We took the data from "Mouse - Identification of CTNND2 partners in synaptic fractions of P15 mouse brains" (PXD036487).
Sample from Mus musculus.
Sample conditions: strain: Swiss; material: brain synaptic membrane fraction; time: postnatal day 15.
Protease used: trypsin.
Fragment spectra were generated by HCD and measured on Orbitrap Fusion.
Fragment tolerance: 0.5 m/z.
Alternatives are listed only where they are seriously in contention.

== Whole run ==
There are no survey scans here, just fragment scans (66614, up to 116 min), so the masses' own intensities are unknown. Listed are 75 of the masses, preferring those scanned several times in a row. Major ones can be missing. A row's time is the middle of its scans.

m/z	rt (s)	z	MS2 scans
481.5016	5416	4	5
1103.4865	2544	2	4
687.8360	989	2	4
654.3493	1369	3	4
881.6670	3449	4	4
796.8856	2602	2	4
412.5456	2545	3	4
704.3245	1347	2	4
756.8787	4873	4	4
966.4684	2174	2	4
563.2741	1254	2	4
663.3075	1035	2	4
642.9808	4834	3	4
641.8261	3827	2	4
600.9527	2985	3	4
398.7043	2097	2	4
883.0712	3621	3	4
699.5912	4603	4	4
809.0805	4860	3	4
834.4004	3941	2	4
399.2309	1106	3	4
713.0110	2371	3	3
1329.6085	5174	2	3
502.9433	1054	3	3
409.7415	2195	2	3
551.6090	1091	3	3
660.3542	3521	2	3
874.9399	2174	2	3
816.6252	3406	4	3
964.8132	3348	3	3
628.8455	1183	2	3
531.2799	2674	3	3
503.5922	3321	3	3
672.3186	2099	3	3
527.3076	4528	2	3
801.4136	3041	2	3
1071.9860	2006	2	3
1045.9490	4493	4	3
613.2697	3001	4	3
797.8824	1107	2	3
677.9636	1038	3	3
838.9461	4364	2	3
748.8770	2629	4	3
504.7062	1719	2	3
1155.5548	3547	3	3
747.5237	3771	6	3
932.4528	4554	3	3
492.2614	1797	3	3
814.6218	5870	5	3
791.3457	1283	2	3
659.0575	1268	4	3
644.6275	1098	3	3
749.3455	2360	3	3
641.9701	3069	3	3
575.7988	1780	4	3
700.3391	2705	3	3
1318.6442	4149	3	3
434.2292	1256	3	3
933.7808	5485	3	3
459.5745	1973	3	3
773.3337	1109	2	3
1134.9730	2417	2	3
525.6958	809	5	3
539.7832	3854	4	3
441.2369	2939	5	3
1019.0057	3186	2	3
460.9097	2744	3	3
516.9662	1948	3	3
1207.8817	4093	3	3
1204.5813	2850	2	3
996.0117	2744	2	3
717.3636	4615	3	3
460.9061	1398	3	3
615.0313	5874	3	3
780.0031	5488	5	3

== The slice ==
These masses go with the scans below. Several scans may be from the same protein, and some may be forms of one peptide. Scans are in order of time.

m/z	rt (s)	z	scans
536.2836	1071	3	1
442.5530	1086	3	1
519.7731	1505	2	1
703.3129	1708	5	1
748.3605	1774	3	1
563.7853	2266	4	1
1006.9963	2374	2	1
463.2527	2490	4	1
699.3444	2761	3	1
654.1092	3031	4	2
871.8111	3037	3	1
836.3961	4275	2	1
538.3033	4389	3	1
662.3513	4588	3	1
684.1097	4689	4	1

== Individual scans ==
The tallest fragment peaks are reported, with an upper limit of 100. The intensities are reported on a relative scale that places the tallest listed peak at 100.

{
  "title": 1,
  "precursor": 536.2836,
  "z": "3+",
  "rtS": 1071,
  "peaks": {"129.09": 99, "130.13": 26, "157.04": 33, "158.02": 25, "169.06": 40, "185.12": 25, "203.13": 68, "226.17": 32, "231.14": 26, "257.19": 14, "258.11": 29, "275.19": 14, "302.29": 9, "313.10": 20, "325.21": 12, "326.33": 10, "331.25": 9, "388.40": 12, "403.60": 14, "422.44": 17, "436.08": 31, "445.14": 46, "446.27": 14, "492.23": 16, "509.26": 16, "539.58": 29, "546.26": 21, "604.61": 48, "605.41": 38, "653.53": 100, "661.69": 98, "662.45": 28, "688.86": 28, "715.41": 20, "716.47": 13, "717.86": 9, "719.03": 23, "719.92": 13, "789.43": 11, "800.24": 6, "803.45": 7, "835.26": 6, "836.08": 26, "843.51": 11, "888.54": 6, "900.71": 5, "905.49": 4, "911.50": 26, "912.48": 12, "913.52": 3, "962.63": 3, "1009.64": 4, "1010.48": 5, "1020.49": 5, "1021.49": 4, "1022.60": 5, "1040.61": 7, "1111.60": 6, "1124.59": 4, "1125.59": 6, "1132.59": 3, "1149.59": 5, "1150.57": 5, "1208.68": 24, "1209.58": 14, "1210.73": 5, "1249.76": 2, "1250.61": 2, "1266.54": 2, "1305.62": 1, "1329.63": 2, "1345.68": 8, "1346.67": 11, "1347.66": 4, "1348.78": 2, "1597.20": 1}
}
Assignments: y1-H2O+ = 129.09; a2+ = 203.13; b2+ = 231.14; b3+ = 302.29; y3-H2O+ = 313.10; y3+ = 331.25; b8-H2O++ = 388.40; y11+++ = 403.60; y12+++ = 436.08; y11++ = 604.61; y12++ = 653.53; y13++ = 688.86; y8+ = 911.50; y8+ M+1 = 912.48; b10+ = 1020.49; b10+ M+1 = 1021.49; y9-H2O+ = 1022.60; y9+ = 1040.61; y10+ = 1111.60; y11+ = 1208.68; y11+ M+1 = 1209.58; y12+ = 1305.62
Interpretation: MVAPPAEPARQQPSK [0.99]
From: LIM domain-binding protein 1 (Ldb1, P70662)

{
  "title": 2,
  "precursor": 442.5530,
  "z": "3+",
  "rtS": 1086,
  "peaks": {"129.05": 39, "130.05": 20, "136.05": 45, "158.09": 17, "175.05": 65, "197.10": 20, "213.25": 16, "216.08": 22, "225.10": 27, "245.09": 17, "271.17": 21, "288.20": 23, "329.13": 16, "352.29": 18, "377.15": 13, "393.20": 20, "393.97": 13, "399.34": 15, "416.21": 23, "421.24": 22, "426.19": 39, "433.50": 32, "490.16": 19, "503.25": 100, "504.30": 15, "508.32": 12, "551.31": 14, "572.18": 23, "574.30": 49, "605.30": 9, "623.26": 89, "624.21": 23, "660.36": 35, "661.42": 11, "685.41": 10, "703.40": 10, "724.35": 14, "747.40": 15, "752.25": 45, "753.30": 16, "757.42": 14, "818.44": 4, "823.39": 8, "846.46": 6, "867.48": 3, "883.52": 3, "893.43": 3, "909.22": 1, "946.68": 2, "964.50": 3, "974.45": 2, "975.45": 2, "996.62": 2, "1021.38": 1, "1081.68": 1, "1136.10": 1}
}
Assignments: a1+ = 129.05; imm Y = 136.05; y1-NH3+ = 158.09; y1+ = 175.05; y2-NH3+ = 271.17; y2+ = 288.20; y6++ = 352.29; b6++ = 377.15; a3+ = 393.20; y3+ = 416.21; b3+ = 421.24; b4-H2O+ = 490.16; y4+ = 503.25; y4+ M+1 = 504.30; b4+ = 508.32; y5+ = 574.30; b5+ = 623.26; b5+ M+1 = 624.21; y6+ = 703.40; b6+ = 752.25; b6+ M+1 = 753.30; y7+ = 818.44; b7+ = 823.39; b8-NH3+ = 893.43
Interpretation: RTYSDEASQLR [0.99]
From: Rab11 family-interacting protein 5 (Rab11fip5, Q8R361)

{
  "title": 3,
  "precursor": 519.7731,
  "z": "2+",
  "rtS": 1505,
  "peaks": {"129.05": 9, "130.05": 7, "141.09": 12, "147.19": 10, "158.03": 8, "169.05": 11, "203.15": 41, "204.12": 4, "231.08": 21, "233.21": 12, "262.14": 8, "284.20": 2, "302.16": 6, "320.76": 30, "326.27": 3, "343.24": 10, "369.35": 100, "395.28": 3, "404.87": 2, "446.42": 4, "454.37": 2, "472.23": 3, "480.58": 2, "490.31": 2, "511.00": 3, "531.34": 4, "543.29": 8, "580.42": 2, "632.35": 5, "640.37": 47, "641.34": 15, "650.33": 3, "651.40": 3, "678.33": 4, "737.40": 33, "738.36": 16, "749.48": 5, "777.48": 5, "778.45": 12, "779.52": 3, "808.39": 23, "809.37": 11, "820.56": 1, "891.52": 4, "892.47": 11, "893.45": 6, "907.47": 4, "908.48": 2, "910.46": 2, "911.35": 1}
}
Relative to scan 1, the neutral mass is about 568.30 Da lighter. Recurring here: scan 1's b2+ and b3+. Shifted by that mass, divided by the ion's charge: scan 1's y8+ to 343.24 (y3+ here), y9+ to 472.23 (y4+ here), y10+ to 543.29 (y5+ here), y11+ to 640.37 (y6+ here), y11++ to 320.76 (y6++ here).
Assignments: y1-NH3+ = 158.03; a2+ = 203.15; b2+ = 231.08; b3-H2O+ = 284.20; b3+ = 302.16; y6++ = 320.76; y3-NH3+ = 326.27; y3+ = 343.24; y7++ = 369.35; y8++ = 404.87; y4+ = 472.23; y5+ = 543.29; y6+ = 640.37; y6+ M+1 = 641.34; b7-H2O+ = 678.33; y7+ = 737.40; y7+ M+1 = 738.36; y8+ = 808.39; y8+ M+1 = 809.37; y9+ = 907.47; y9+ M+1 = 908.48
Interpretation: MVAPPAEPAR [0.99]
From: LIM domain-binding protein 1 (Ldb1, P70662)

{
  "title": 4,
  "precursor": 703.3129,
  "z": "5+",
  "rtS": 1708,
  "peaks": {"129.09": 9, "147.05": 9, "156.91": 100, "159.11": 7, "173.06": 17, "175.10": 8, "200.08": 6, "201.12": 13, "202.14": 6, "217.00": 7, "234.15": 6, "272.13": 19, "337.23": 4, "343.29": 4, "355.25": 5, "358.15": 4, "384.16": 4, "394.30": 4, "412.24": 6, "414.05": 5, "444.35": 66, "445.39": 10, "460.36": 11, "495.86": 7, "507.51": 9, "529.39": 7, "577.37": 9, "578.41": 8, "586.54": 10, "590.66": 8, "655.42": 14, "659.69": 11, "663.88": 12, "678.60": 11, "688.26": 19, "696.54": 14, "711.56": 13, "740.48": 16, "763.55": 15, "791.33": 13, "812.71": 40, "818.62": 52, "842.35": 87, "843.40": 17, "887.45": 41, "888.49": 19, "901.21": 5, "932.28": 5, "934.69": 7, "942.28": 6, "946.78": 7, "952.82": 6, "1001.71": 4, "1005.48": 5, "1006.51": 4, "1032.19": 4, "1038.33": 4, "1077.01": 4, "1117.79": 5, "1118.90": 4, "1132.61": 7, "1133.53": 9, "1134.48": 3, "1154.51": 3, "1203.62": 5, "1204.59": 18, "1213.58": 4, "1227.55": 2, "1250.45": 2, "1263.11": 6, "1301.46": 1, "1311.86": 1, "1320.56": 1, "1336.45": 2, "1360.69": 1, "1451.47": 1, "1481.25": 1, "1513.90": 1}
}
Assignments: y1-H2O+ = 129.09; y1+ or a2+ = 147.05; b2-H2O+ = 156.91; imm W = 159.11; b2+ = 175.10; y2+ = 234.15; y8++ = 444.35; y10++ = 529.39; b6+ = 577.37; b20+++ = 688.26; b15++ = 812.71; b24+++ = 818.62; b25+++ = 842.35; y8+ = 887.45; y8+ M+1 = 888.49; b18++ = 952.82; b10-NH3+ = 1005.48; b10-NH3+ M+1 = 1006.51; b20++ = 1032.19; y13+ = 1360.69
Interpretation: SSEEGSRSSDDSWGRGSHGTSSSEAVPGQEELSK via the M+3 peak [0.90]
From: Rab11 family-interacting protein 5 (Rab11fip5, Q8R361)

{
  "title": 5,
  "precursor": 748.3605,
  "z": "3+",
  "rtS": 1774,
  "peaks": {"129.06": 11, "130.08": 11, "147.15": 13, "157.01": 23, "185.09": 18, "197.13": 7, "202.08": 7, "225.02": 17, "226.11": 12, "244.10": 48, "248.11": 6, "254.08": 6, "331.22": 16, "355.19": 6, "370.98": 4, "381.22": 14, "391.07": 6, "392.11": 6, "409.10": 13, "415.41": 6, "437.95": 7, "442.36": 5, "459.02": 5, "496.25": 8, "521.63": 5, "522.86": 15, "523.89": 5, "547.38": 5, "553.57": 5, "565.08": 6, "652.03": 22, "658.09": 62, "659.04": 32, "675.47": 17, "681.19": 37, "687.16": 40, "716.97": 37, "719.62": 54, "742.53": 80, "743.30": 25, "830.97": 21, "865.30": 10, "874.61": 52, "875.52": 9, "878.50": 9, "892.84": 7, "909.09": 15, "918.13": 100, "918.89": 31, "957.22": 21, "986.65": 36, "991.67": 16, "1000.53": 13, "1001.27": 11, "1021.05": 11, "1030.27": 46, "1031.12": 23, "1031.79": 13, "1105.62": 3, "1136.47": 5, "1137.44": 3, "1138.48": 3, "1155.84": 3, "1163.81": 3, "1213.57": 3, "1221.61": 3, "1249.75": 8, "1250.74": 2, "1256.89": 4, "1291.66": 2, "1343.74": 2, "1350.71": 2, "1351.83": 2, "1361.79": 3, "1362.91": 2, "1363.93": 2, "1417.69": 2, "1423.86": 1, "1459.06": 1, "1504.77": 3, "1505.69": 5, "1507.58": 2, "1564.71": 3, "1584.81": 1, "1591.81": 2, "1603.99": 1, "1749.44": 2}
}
Assignments: y1-H2O+ = 129.06; y1+ = 147.15; a2+ = 157.01; b2+ = 185.09; y2+ = 244.10; b3-H2O+ = 254.08; y3+ = 331.22; a4+ = 381.22; b4-H2O+ = 391.07; b4+ = 409.10; b5+ = 496.25; y10++ = 522.86; b6-H2O+ = 565.08; y18+++ = 658.09; y13++ = 681.19; y19+++ = 687.16; y20+++ = 719.62; p-H2O+++ = 742.53; y15++ = 830.97; y16-H2O++ or b8-NH3+ = 865.30; y16++ = 874.61; b17++ = 892.84; y17-H2O++ = 909.09; y17++ = 918.13; b18++ = 957.22; y18++ = 986.65; b19-H2O++ = 991.67; b19++ = 1000.53; y19-H2O++ = 1021.05; y19++ = 1030.27; y13+ = 1361.79; y13+ M+1 = 1362.91; b15+ = 1584.81
Interpretation: SPSHSSWLSTEGGRDSIQSPK [0.99]
From: Rab11 family-interacting protein 5 (Rab11fip5, Q8R361)

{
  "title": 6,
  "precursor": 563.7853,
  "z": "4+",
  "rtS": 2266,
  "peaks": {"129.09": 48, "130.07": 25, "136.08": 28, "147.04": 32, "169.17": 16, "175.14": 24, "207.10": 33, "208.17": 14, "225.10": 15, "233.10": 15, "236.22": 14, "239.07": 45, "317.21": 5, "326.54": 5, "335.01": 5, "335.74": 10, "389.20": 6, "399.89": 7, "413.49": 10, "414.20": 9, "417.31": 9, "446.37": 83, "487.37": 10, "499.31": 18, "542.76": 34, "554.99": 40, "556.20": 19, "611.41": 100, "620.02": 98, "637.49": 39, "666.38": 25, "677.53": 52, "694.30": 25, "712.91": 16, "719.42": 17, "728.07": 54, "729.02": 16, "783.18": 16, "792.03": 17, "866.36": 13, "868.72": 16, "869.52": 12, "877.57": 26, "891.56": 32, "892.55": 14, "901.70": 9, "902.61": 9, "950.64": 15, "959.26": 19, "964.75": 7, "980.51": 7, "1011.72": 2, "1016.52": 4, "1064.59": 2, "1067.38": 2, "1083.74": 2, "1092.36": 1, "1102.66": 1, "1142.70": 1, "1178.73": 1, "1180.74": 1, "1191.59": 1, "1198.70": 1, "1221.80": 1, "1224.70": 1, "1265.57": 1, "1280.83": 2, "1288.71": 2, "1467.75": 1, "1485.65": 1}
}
Assignments: imm Y = 136.08; y1+ = 175.14; b2+ = 239.07; b6++ = 335.74; b7++ = 399.89; y3+ = 417.31; b4+ = 499.31; y9++ = 620.02; y10++ = 677.53; y11++ = 728.07; y12-H2O++ = 783.18; y12++ = 792.03; y14-H2O++ = 868.72; y14++ = 877.57; y15++ = 959.26
Interpretation: HTPYGNQTDYRIFELNKR [0.99]
From: LIM domain-binding protein 1 (Ldb1, P70662)

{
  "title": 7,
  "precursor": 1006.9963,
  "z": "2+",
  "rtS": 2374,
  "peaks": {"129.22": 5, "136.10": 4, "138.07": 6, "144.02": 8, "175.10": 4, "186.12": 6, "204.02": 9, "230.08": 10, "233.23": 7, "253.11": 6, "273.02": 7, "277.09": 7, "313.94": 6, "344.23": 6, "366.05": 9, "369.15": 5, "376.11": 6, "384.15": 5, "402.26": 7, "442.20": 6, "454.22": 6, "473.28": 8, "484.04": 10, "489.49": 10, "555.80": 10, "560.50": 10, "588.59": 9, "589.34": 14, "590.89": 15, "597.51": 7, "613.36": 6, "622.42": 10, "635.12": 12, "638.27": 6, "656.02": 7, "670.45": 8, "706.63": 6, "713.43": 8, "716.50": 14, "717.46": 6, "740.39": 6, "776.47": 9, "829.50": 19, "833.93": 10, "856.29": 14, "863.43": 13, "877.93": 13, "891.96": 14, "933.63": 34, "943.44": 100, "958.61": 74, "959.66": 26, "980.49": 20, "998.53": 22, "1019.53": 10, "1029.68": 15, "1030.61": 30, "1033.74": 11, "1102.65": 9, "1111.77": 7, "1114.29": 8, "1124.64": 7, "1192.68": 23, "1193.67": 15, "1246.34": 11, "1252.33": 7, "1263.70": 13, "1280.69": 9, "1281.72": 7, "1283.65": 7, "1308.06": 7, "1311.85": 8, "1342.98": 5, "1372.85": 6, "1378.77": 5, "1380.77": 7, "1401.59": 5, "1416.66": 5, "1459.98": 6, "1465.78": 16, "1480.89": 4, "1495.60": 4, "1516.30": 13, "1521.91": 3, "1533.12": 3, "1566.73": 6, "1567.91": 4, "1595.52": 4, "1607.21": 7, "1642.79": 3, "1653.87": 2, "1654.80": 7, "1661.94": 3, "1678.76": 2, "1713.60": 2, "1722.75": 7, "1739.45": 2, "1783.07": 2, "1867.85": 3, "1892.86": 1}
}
Assignments: imm Y = 136.10; b2+ = 175.10; a3+ = 204.02; y4+ = 489.49; y6+ = 716.50; y6+ M+1 = 717.46; y7+ = 829.50; y16++ = 856.29; y9+ = 1029.68; y10+ = 1192.68; y10+ M+1 = 1193.67; y11+ = 1263.70; y12+ = 1378.77; y13+ = 1465.78; y14+ = 1566.73; y14+ M+1 = 1567.91; y15+ = 1653.87
Interpretation: SSGAGSTSDAYTVIQVGREK [0.99]
From: Rab11 family-interacting protein 5 (Rab11fip5, Q8R361)

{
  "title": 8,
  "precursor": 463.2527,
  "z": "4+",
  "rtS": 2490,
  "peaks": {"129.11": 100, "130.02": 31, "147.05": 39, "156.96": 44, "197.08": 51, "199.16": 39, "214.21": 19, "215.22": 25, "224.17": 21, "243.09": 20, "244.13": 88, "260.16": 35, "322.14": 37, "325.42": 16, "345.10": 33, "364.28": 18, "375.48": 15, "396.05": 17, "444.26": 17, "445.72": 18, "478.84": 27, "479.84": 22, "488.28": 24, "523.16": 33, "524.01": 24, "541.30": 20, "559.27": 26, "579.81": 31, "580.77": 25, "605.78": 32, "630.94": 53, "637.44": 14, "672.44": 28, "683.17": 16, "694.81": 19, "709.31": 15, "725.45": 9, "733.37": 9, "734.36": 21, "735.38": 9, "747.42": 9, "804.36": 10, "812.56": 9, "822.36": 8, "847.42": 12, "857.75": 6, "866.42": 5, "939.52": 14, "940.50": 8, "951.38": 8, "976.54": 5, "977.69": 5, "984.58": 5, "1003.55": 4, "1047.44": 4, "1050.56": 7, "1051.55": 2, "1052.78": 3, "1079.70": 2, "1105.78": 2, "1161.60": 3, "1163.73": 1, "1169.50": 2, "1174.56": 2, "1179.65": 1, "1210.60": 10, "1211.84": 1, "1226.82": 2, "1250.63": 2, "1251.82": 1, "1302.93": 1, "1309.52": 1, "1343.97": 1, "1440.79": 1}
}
Assignments: y1-H2O+ = 129.11; y1+ = 147.05; a2+ = 199.16; y2-NH3+ = 243.09; y2+ = 260.16; y13+++ = 523.16; b5+ = 541.30; b10++ = 559.27; y15+++ = 579.81; y10++ = 605.78; y6+ = 734.36; y6+ M+1 = 735.38; y14++ = 812.56; y7+ = 847.42; b8+ = 866.42; y8+ = 984.58; b9+ = 1003.55; y10+ = 1210.60; y11+ = 1309.52
Interpretation: LLGKEVPEHITEEDLK [0.99]
From: tRNA methyltransferase 10 homolog C (Trmt10c, Q3UFY8)

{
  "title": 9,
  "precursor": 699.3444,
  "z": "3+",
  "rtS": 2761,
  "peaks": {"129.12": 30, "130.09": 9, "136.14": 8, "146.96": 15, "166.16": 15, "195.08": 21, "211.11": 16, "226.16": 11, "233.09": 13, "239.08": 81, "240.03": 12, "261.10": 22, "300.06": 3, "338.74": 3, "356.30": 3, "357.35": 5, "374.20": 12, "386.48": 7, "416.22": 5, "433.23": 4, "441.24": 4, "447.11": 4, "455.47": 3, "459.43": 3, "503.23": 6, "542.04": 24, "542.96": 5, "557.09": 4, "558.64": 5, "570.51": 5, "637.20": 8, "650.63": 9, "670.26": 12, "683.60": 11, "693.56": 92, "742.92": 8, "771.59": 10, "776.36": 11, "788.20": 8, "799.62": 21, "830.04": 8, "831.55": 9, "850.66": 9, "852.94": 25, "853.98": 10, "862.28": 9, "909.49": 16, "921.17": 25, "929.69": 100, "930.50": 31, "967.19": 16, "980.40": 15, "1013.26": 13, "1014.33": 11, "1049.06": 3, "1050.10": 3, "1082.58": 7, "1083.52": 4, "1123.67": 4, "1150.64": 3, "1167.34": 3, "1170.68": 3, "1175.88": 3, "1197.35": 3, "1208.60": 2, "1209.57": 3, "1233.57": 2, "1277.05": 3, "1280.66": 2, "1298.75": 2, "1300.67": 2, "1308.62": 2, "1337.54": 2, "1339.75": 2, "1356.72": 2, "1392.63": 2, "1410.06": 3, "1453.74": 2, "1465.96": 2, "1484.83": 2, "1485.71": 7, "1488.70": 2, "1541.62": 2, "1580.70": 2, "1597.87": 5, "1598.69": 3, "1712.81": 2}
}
Relative to scan 6, this peptide measures about 156.10 Da lighter. Recurring here: that scan's b2+. Moved by the same mass, divided by the ion's charge: scan 6's y3+ to 261.10 (y2+ here), y9++ to 542.04 (y8++ here), y14++ to 799.62 (y13++ here).
Assignments: y1-H2O+ = 129.12; imm Y = 136.14; y1+ = 146.96; a2+ = 211.11; b2+ = 239.08; y2+ = 261.10; y3+ = 374.20; b8-H2O++ = 441.24; y4+ = 503.23; y8++ = 542.04; b16+++ = 650.63; b6+ = 670.26; p-H2O+++ = 693.56; y13++ = 799.62; b14-H2O++ = 852.94; b14++ = 862.28; b15-H2O++ = 909.49; y15++ = 929.69; y16++ = 980.40; y8+ = 1082.58; y8+ M+1 = 1083.52; y10+ = 1298.75; y13+ = 1597.87; y13+ M+1 = 1598.69
Interpretation: HTPYGNQTDYRIFELNK [0.99]
From: LIM domain-binding protein 1 (Ldb1, P70662)

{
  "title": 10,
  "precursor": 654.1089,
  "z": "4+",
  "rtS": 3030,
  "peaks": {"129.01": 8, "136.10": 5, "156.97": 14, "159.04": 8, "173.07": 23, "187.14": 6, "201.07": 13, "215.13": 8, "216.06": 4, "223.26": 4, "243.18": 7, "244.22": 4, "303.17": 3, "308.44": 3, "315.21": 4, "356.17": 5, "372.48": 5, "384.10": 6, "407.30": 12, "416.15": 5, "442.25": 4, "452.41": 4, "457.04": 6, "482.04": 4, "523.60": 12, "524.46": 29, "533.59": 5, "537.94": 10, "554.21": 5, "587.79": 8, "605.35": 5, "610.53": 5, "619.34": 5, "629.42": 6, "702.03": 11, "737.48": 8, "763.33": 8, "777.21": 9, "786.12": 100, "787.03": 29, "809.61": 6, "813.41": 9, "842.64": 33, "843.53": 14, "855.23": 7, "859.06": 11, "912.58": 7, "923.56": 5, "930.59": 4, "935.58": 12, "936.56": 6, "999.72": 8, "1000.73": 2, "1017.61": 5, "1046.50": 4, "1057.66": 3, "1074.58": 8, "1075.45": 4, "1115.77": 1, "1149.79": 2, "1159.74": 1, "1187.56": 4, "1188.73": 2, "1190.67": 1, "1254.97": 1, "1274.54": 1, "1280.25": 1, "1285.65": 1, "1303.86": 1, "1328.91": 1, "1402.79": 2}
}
Assignments: y1-H2O+ = 129.01; a2+ = 173.07; b2+ = 201.07; y5++ = 315.21; y15+++ = 524.46; y10++ = 537.94; y5+ = 629.42; y13++ = 702.03; y14++ = 737.48; y15-H2O++ = 777.21; y15++ = 786.12; b9-H2O+ = 813.41; y16++ or b18++ = 842.64; y18++ or b20++ = 935.58; y9+ = 1017.61; y10+ = 1074.58; y10+ M+1 = 1075.45; y11+ = 1187.56; y11+ M+1 = 1188.73; y13+ = 1402.79
Interpretation: TVTSGGIQSVLPASQLGSSVDTKRPK [0.99]
From: Rab11 family-interacting protein 5 (Rab11fip5, Q8R361)

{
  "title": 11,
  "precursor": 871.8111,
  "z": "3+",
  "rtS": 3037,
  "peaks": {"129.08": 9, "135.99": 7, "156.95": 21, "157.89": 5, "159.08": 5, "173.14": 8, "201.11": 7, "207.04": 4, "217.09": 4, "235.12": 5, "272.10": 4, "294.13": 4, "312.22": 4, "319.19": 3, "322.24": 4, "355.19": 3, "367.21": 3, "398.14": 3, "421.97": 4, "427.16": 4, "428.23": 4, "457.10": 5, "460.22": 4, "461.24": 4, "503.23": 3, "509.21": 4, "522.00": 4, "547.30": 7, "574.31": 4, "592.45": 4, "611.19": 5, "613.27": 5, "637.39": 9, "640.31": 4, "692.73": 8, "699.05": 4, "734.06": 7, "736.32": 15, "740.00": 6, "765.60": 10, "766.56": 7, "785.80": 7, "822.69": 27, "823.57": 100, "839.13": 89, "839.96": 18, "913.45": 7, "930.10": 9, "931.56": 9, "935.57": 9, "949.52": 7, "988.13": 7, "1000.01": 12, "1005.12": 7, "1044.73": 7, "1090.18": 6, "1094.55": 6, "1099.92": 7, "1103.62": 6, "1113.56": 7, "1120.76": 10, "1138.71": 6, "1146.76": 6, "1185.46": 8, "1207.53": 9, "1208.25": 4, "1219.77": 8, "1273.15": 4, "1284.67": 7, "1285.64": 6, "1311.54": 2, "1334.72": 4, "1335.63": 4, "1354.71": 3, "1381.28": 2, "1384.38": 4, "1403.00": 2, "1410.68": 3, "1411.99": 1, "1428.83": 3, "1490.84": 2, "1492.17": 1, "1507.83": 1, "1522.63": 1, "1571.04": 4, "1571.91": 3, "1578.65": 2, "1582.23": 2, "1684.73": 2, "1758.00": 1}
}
Assignments: y7++ = 421.97; y5-H2O+ = 611.19; y13-H2O++ = 692.73; y23-NH3+++ or y23-H2O+++ = 765.60; y15++ = 785.80; b25+++ = 823.57; b10+ or y8+ = 930.10; y18++ or b20++ = 935.57; b24++ = 1185.46; y24++ = 1207.53
Interpretation: TVTSGGIQSVLPASQLGSSVDTKRPK [0.90]
From: Rab11 family-interacting protein 5 (Rab11fip5, Q8R361)

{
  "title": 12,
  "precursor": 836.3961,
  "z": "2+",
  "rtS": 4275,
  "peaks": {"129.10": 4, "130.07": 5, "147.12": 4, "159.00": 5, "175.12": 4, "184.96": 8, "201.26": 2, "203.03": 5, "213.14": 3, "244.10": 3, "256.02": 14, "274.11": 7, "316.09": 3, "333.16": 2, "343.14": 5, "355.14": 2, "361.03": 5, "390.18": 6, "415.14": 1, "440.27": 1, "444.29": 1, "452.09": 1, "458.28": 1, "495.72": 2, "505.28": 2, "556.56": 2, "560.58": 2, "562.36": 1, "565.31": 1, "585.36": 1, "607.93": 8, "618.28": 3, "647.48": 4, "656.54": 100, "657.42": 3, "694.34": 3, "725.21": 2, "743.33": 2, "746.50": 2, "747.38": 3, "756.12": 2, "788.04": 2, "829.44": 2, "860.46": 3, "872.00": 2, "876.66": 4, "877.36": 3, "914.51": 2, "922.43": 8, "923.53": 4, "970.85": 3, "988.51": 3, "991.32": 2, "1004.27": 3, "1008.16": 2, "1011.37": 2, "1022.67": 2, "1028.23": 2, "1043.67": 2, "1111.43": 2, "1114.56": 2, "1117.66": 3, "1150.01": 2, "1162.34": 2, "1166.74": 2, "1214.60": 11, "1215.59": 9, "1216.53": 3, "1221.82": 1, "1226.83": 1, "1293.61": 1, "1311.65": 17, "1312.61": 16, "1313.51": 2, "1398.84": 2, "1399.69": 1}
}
Assignments: y1-H2O+ = 129.10; y1-NH3+ = 130.07; y1+ = 147.12; imm W = 159.00; a2+ = 175.12; b2-H2O+ = 184.96; b2+ = 203.03; b3-H2O+ = 256.02; b3+ = 274.11; y2-NH3+ = 316.09; b4-H2O+ = 343.14; b4+ = 361.03; y3+ = 390.18; y4+ = 505.28; y10++ = 607.93; y5+ = 618.28; y11++ = 656.54; y6+ = 747.38; y7+ = 860.46; y8+ = 988.51; y9+ = 1117.66; y10+ = 1214.60; y10+ M+1 = 1215.59; y11+ = 1311.65; y11+ M+1 = 1312.61
Interpretation: DSASPPEQLELDGWK [0.99]
From: tRNA methyltransferase 10 homolog C (Trmt10c, Q3UFY8)

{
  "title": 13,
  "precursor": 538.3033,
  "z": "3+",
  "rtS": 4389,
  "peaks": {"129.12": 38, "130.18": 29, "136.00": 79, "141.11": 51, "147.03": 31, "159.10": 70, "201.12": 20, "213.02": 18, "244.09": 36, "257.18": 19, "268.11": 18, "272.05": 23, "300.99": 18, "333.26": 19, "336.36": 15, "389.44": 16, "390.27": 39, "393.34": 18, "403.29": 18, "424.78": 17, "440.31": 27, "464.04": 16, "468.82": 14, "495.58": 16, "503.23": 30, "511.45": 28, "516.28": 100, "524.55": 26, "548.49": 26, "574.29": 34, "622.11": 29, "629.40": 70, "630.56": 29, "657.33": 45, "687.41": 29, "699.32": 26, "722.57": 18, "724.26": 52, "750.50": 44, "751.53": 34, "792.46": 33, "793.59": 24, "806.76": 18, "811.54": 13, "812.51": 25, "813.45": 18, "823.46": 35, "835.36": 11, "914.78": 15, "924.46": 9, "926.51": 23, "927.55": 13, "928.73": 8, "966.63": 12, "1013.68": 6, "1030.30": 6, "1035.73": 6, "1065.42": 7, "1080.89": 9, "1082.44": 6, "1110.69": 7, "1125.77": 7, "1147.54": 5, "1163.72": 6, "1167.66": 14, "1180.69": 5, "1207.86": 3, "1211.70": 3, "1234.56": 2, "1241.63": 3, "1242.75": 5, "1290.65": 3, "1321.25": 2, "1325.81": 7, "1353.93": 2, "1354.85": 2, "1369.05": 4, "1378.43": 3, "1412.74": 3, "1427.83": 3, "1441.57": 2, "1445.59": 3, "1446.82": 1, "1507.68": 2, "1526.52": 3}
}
Assignments: y1-H2O+ = 129.12; y1+ = 147.03; imm W = 159.10; a2+ = 272.05; y2+ = 333.26; y3+ = 390.27; b7++ = 464.04; y4+ = 503.23; b8-H2O++ = 511.45; y5+ = 574.29; y11++ = 657.33; y6+ = 687.41; b5+ = 699.32; y12++ = 750.50; b6+ = 812.51; b7+ = 926.51; b7+ M+1 = 927.55; b9+ = 1110.69
Interpretation: LWDRQINIALGWK [0.99]
From: tRNA methyltransferase 10 homolog C (Trmt10c, Q3UFY8)

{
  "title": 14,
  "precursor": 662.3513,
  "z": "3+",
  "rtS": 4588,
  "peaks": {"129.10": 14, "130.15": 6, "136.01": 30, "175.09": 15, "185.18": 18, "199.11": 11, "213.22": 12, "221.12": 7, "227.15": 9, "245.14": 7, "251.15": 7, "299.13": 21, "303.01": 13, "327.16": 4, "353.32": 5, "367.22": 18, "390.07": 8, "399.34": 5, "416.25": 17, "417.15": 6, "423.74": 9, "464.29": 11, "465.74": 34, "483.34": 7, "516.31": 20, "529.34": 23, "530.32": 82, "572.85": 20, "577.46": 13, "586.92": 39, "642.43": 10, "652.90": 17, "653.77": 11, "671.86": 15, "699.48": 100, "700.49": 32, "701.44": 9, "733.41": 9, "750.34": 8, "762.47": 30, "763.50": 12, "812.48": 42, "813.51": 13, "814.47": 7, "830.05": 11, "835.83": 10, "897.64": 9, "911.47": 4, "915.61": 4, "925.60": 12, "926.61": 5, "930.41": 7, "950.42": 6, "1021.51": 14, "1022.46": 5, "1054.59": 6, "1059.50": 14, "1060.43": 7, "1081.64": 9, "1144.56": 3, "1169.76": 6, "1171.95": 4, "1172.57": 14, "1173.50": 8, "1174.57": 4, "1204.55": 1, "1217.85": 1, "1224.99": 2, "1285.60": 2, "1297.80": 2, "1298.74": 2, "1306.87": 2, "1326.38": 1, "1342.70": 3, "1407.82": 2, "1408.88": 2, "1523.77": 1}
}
Assignments: imm Y = 136.01; y1+ = 175.09; a2+ = 299.13; b2+ = 327.16; y3+ = 416.25; y3+ M+1 = 417.15; b7++ = 465.74; y4+ = 529.34; b8++ = 530.32; b9++ = 586.92; y5+ = 642.43; b11++ = 671.86; y6+ = 699.48; y6+ M+1 = 700.49; y7+ = 812.48; y7+ M+1 = 813.51; y15++ = 911.47; y8+ = 925.60; y8+ M+1 = 926.61; b7+ = 930.41; y9+ = 1054.59; b8+ = 1059.50; b8+ M+1 = 1060.43; y10+ = 1169.76; b9+ = 1172.57; b9+ M+1 = 1173.50; b10+ = 1285.60; y11+ = 1306.87; b11+ = 1342.70; y12+ = 1407.82
Interpretation: YYHLTHDELIGLLLQR via the M+1 peak [0.90]
From: Rab11 family-interacting protein 5 (Rab11fip5, Q8R361)

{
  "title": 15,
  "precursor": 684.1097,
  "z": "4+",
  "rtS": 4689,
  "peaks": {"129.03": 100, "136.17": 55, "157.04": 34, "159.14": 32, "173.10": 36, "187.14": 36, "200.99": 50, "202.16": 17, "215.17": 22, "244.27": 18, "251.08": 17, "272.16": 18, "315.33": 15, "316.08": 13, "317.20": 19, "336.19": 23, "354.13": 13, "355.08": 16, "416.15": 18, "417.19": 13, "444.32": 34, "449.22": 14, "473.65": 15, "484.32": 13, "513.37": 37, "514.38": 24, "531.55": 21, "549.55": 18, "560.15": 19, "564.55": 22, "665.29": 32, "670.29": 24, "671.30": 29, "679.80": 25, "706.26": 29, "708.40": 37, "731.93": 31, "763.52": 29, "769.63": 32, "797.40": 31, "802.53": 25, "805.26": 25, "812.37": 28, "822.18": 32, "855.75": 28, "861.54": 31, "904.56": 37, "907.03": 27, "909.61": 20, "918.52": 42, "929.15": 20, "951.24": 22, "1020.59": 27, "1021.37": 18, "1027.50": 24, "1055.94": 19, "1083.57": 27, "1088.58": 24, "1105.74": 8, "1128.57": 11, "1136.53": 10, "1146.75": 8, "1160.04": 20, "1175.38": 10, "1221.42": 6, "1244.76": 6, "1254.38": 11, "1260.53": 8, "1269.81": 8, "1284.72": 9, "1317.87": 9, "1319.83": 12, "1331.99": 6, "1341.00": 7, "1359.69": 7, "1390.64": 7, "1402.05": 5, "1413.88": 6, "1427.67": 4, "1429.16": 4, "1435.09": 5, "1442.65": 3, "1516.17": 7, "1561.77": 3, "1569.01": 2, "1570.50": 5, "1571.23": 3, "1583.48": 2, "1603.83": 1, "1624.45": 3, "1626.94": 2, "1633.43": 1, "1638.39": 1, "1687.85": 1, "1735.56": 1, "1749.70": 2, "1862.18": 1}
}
Assignments: none
Interpretation: unassigned

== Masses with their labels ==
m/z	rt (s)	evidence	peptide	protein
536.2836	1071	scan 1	MVAPPAEPARQQPSK	Ldb1
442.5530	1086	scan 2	RTYSDEASQLR	Rab11fip5
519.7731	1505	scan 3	MVAPPAEPAR	Ldb1
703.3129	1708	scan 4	SSEEGSRSSDDSWGRGSHGTSSSEAVPGQEELSK via the M+3 peak	Rab11fip5
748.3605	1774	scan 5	SPSHSSWLSTEGGRDSIQSPK	Rab11fip5
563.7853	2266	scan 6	HTPYGNQTDYRIFELNKR	Ldb1
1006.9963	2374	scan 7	SSGAGSTSDAYTVIQVGREK	Rab11fip5
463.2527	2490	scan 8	LLGKEVPEHITEEDLK	Trmt10c
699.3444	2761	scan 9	HTPYGNQTDYRIFELNK	Ldb1
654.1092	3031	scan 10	TVTSGGIQSVLPASQLGSSVDTKRPK	Rab11fip5
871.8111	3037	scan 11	TVTSGGIQSVLPASQLGSSVDTKRPK	Rab11fip5
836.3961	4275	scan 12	DSASPPEQLELDGWK	Trmt10c
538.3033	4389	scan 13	LWDRQINIALGWK	Trmt10c
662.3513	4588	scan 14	YYHLTHDELIGLLLQR via the M+1 peak	Rab11fip5
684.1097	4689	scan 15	unassigned	-

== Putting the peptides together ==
- Scans 1, 3, 6 and 9: 4 peptides of LIM domain-binding protein 1 (Ldb1, P70662). These scans cover residues 60-77 and 281-295 of its 411 residues.
- Scans 2, 4, 5, 7, 10, 11 and 14: 6 peptides of Rab11 family-interacting protein 5 (Rab11fip5, Q8R361). These scans cover residues 35-54, 278-298, 304-314, 375-408, 553-578 and 589-604 of its 645 residues.
- Scans 8, 12 and 13: 3 peptides of tRNA methyltransferase 10 homolog C (Trmt10c, Q3UFY8). These scans cover residues 49-63, 98-113 and 177-189 of its 414 residues.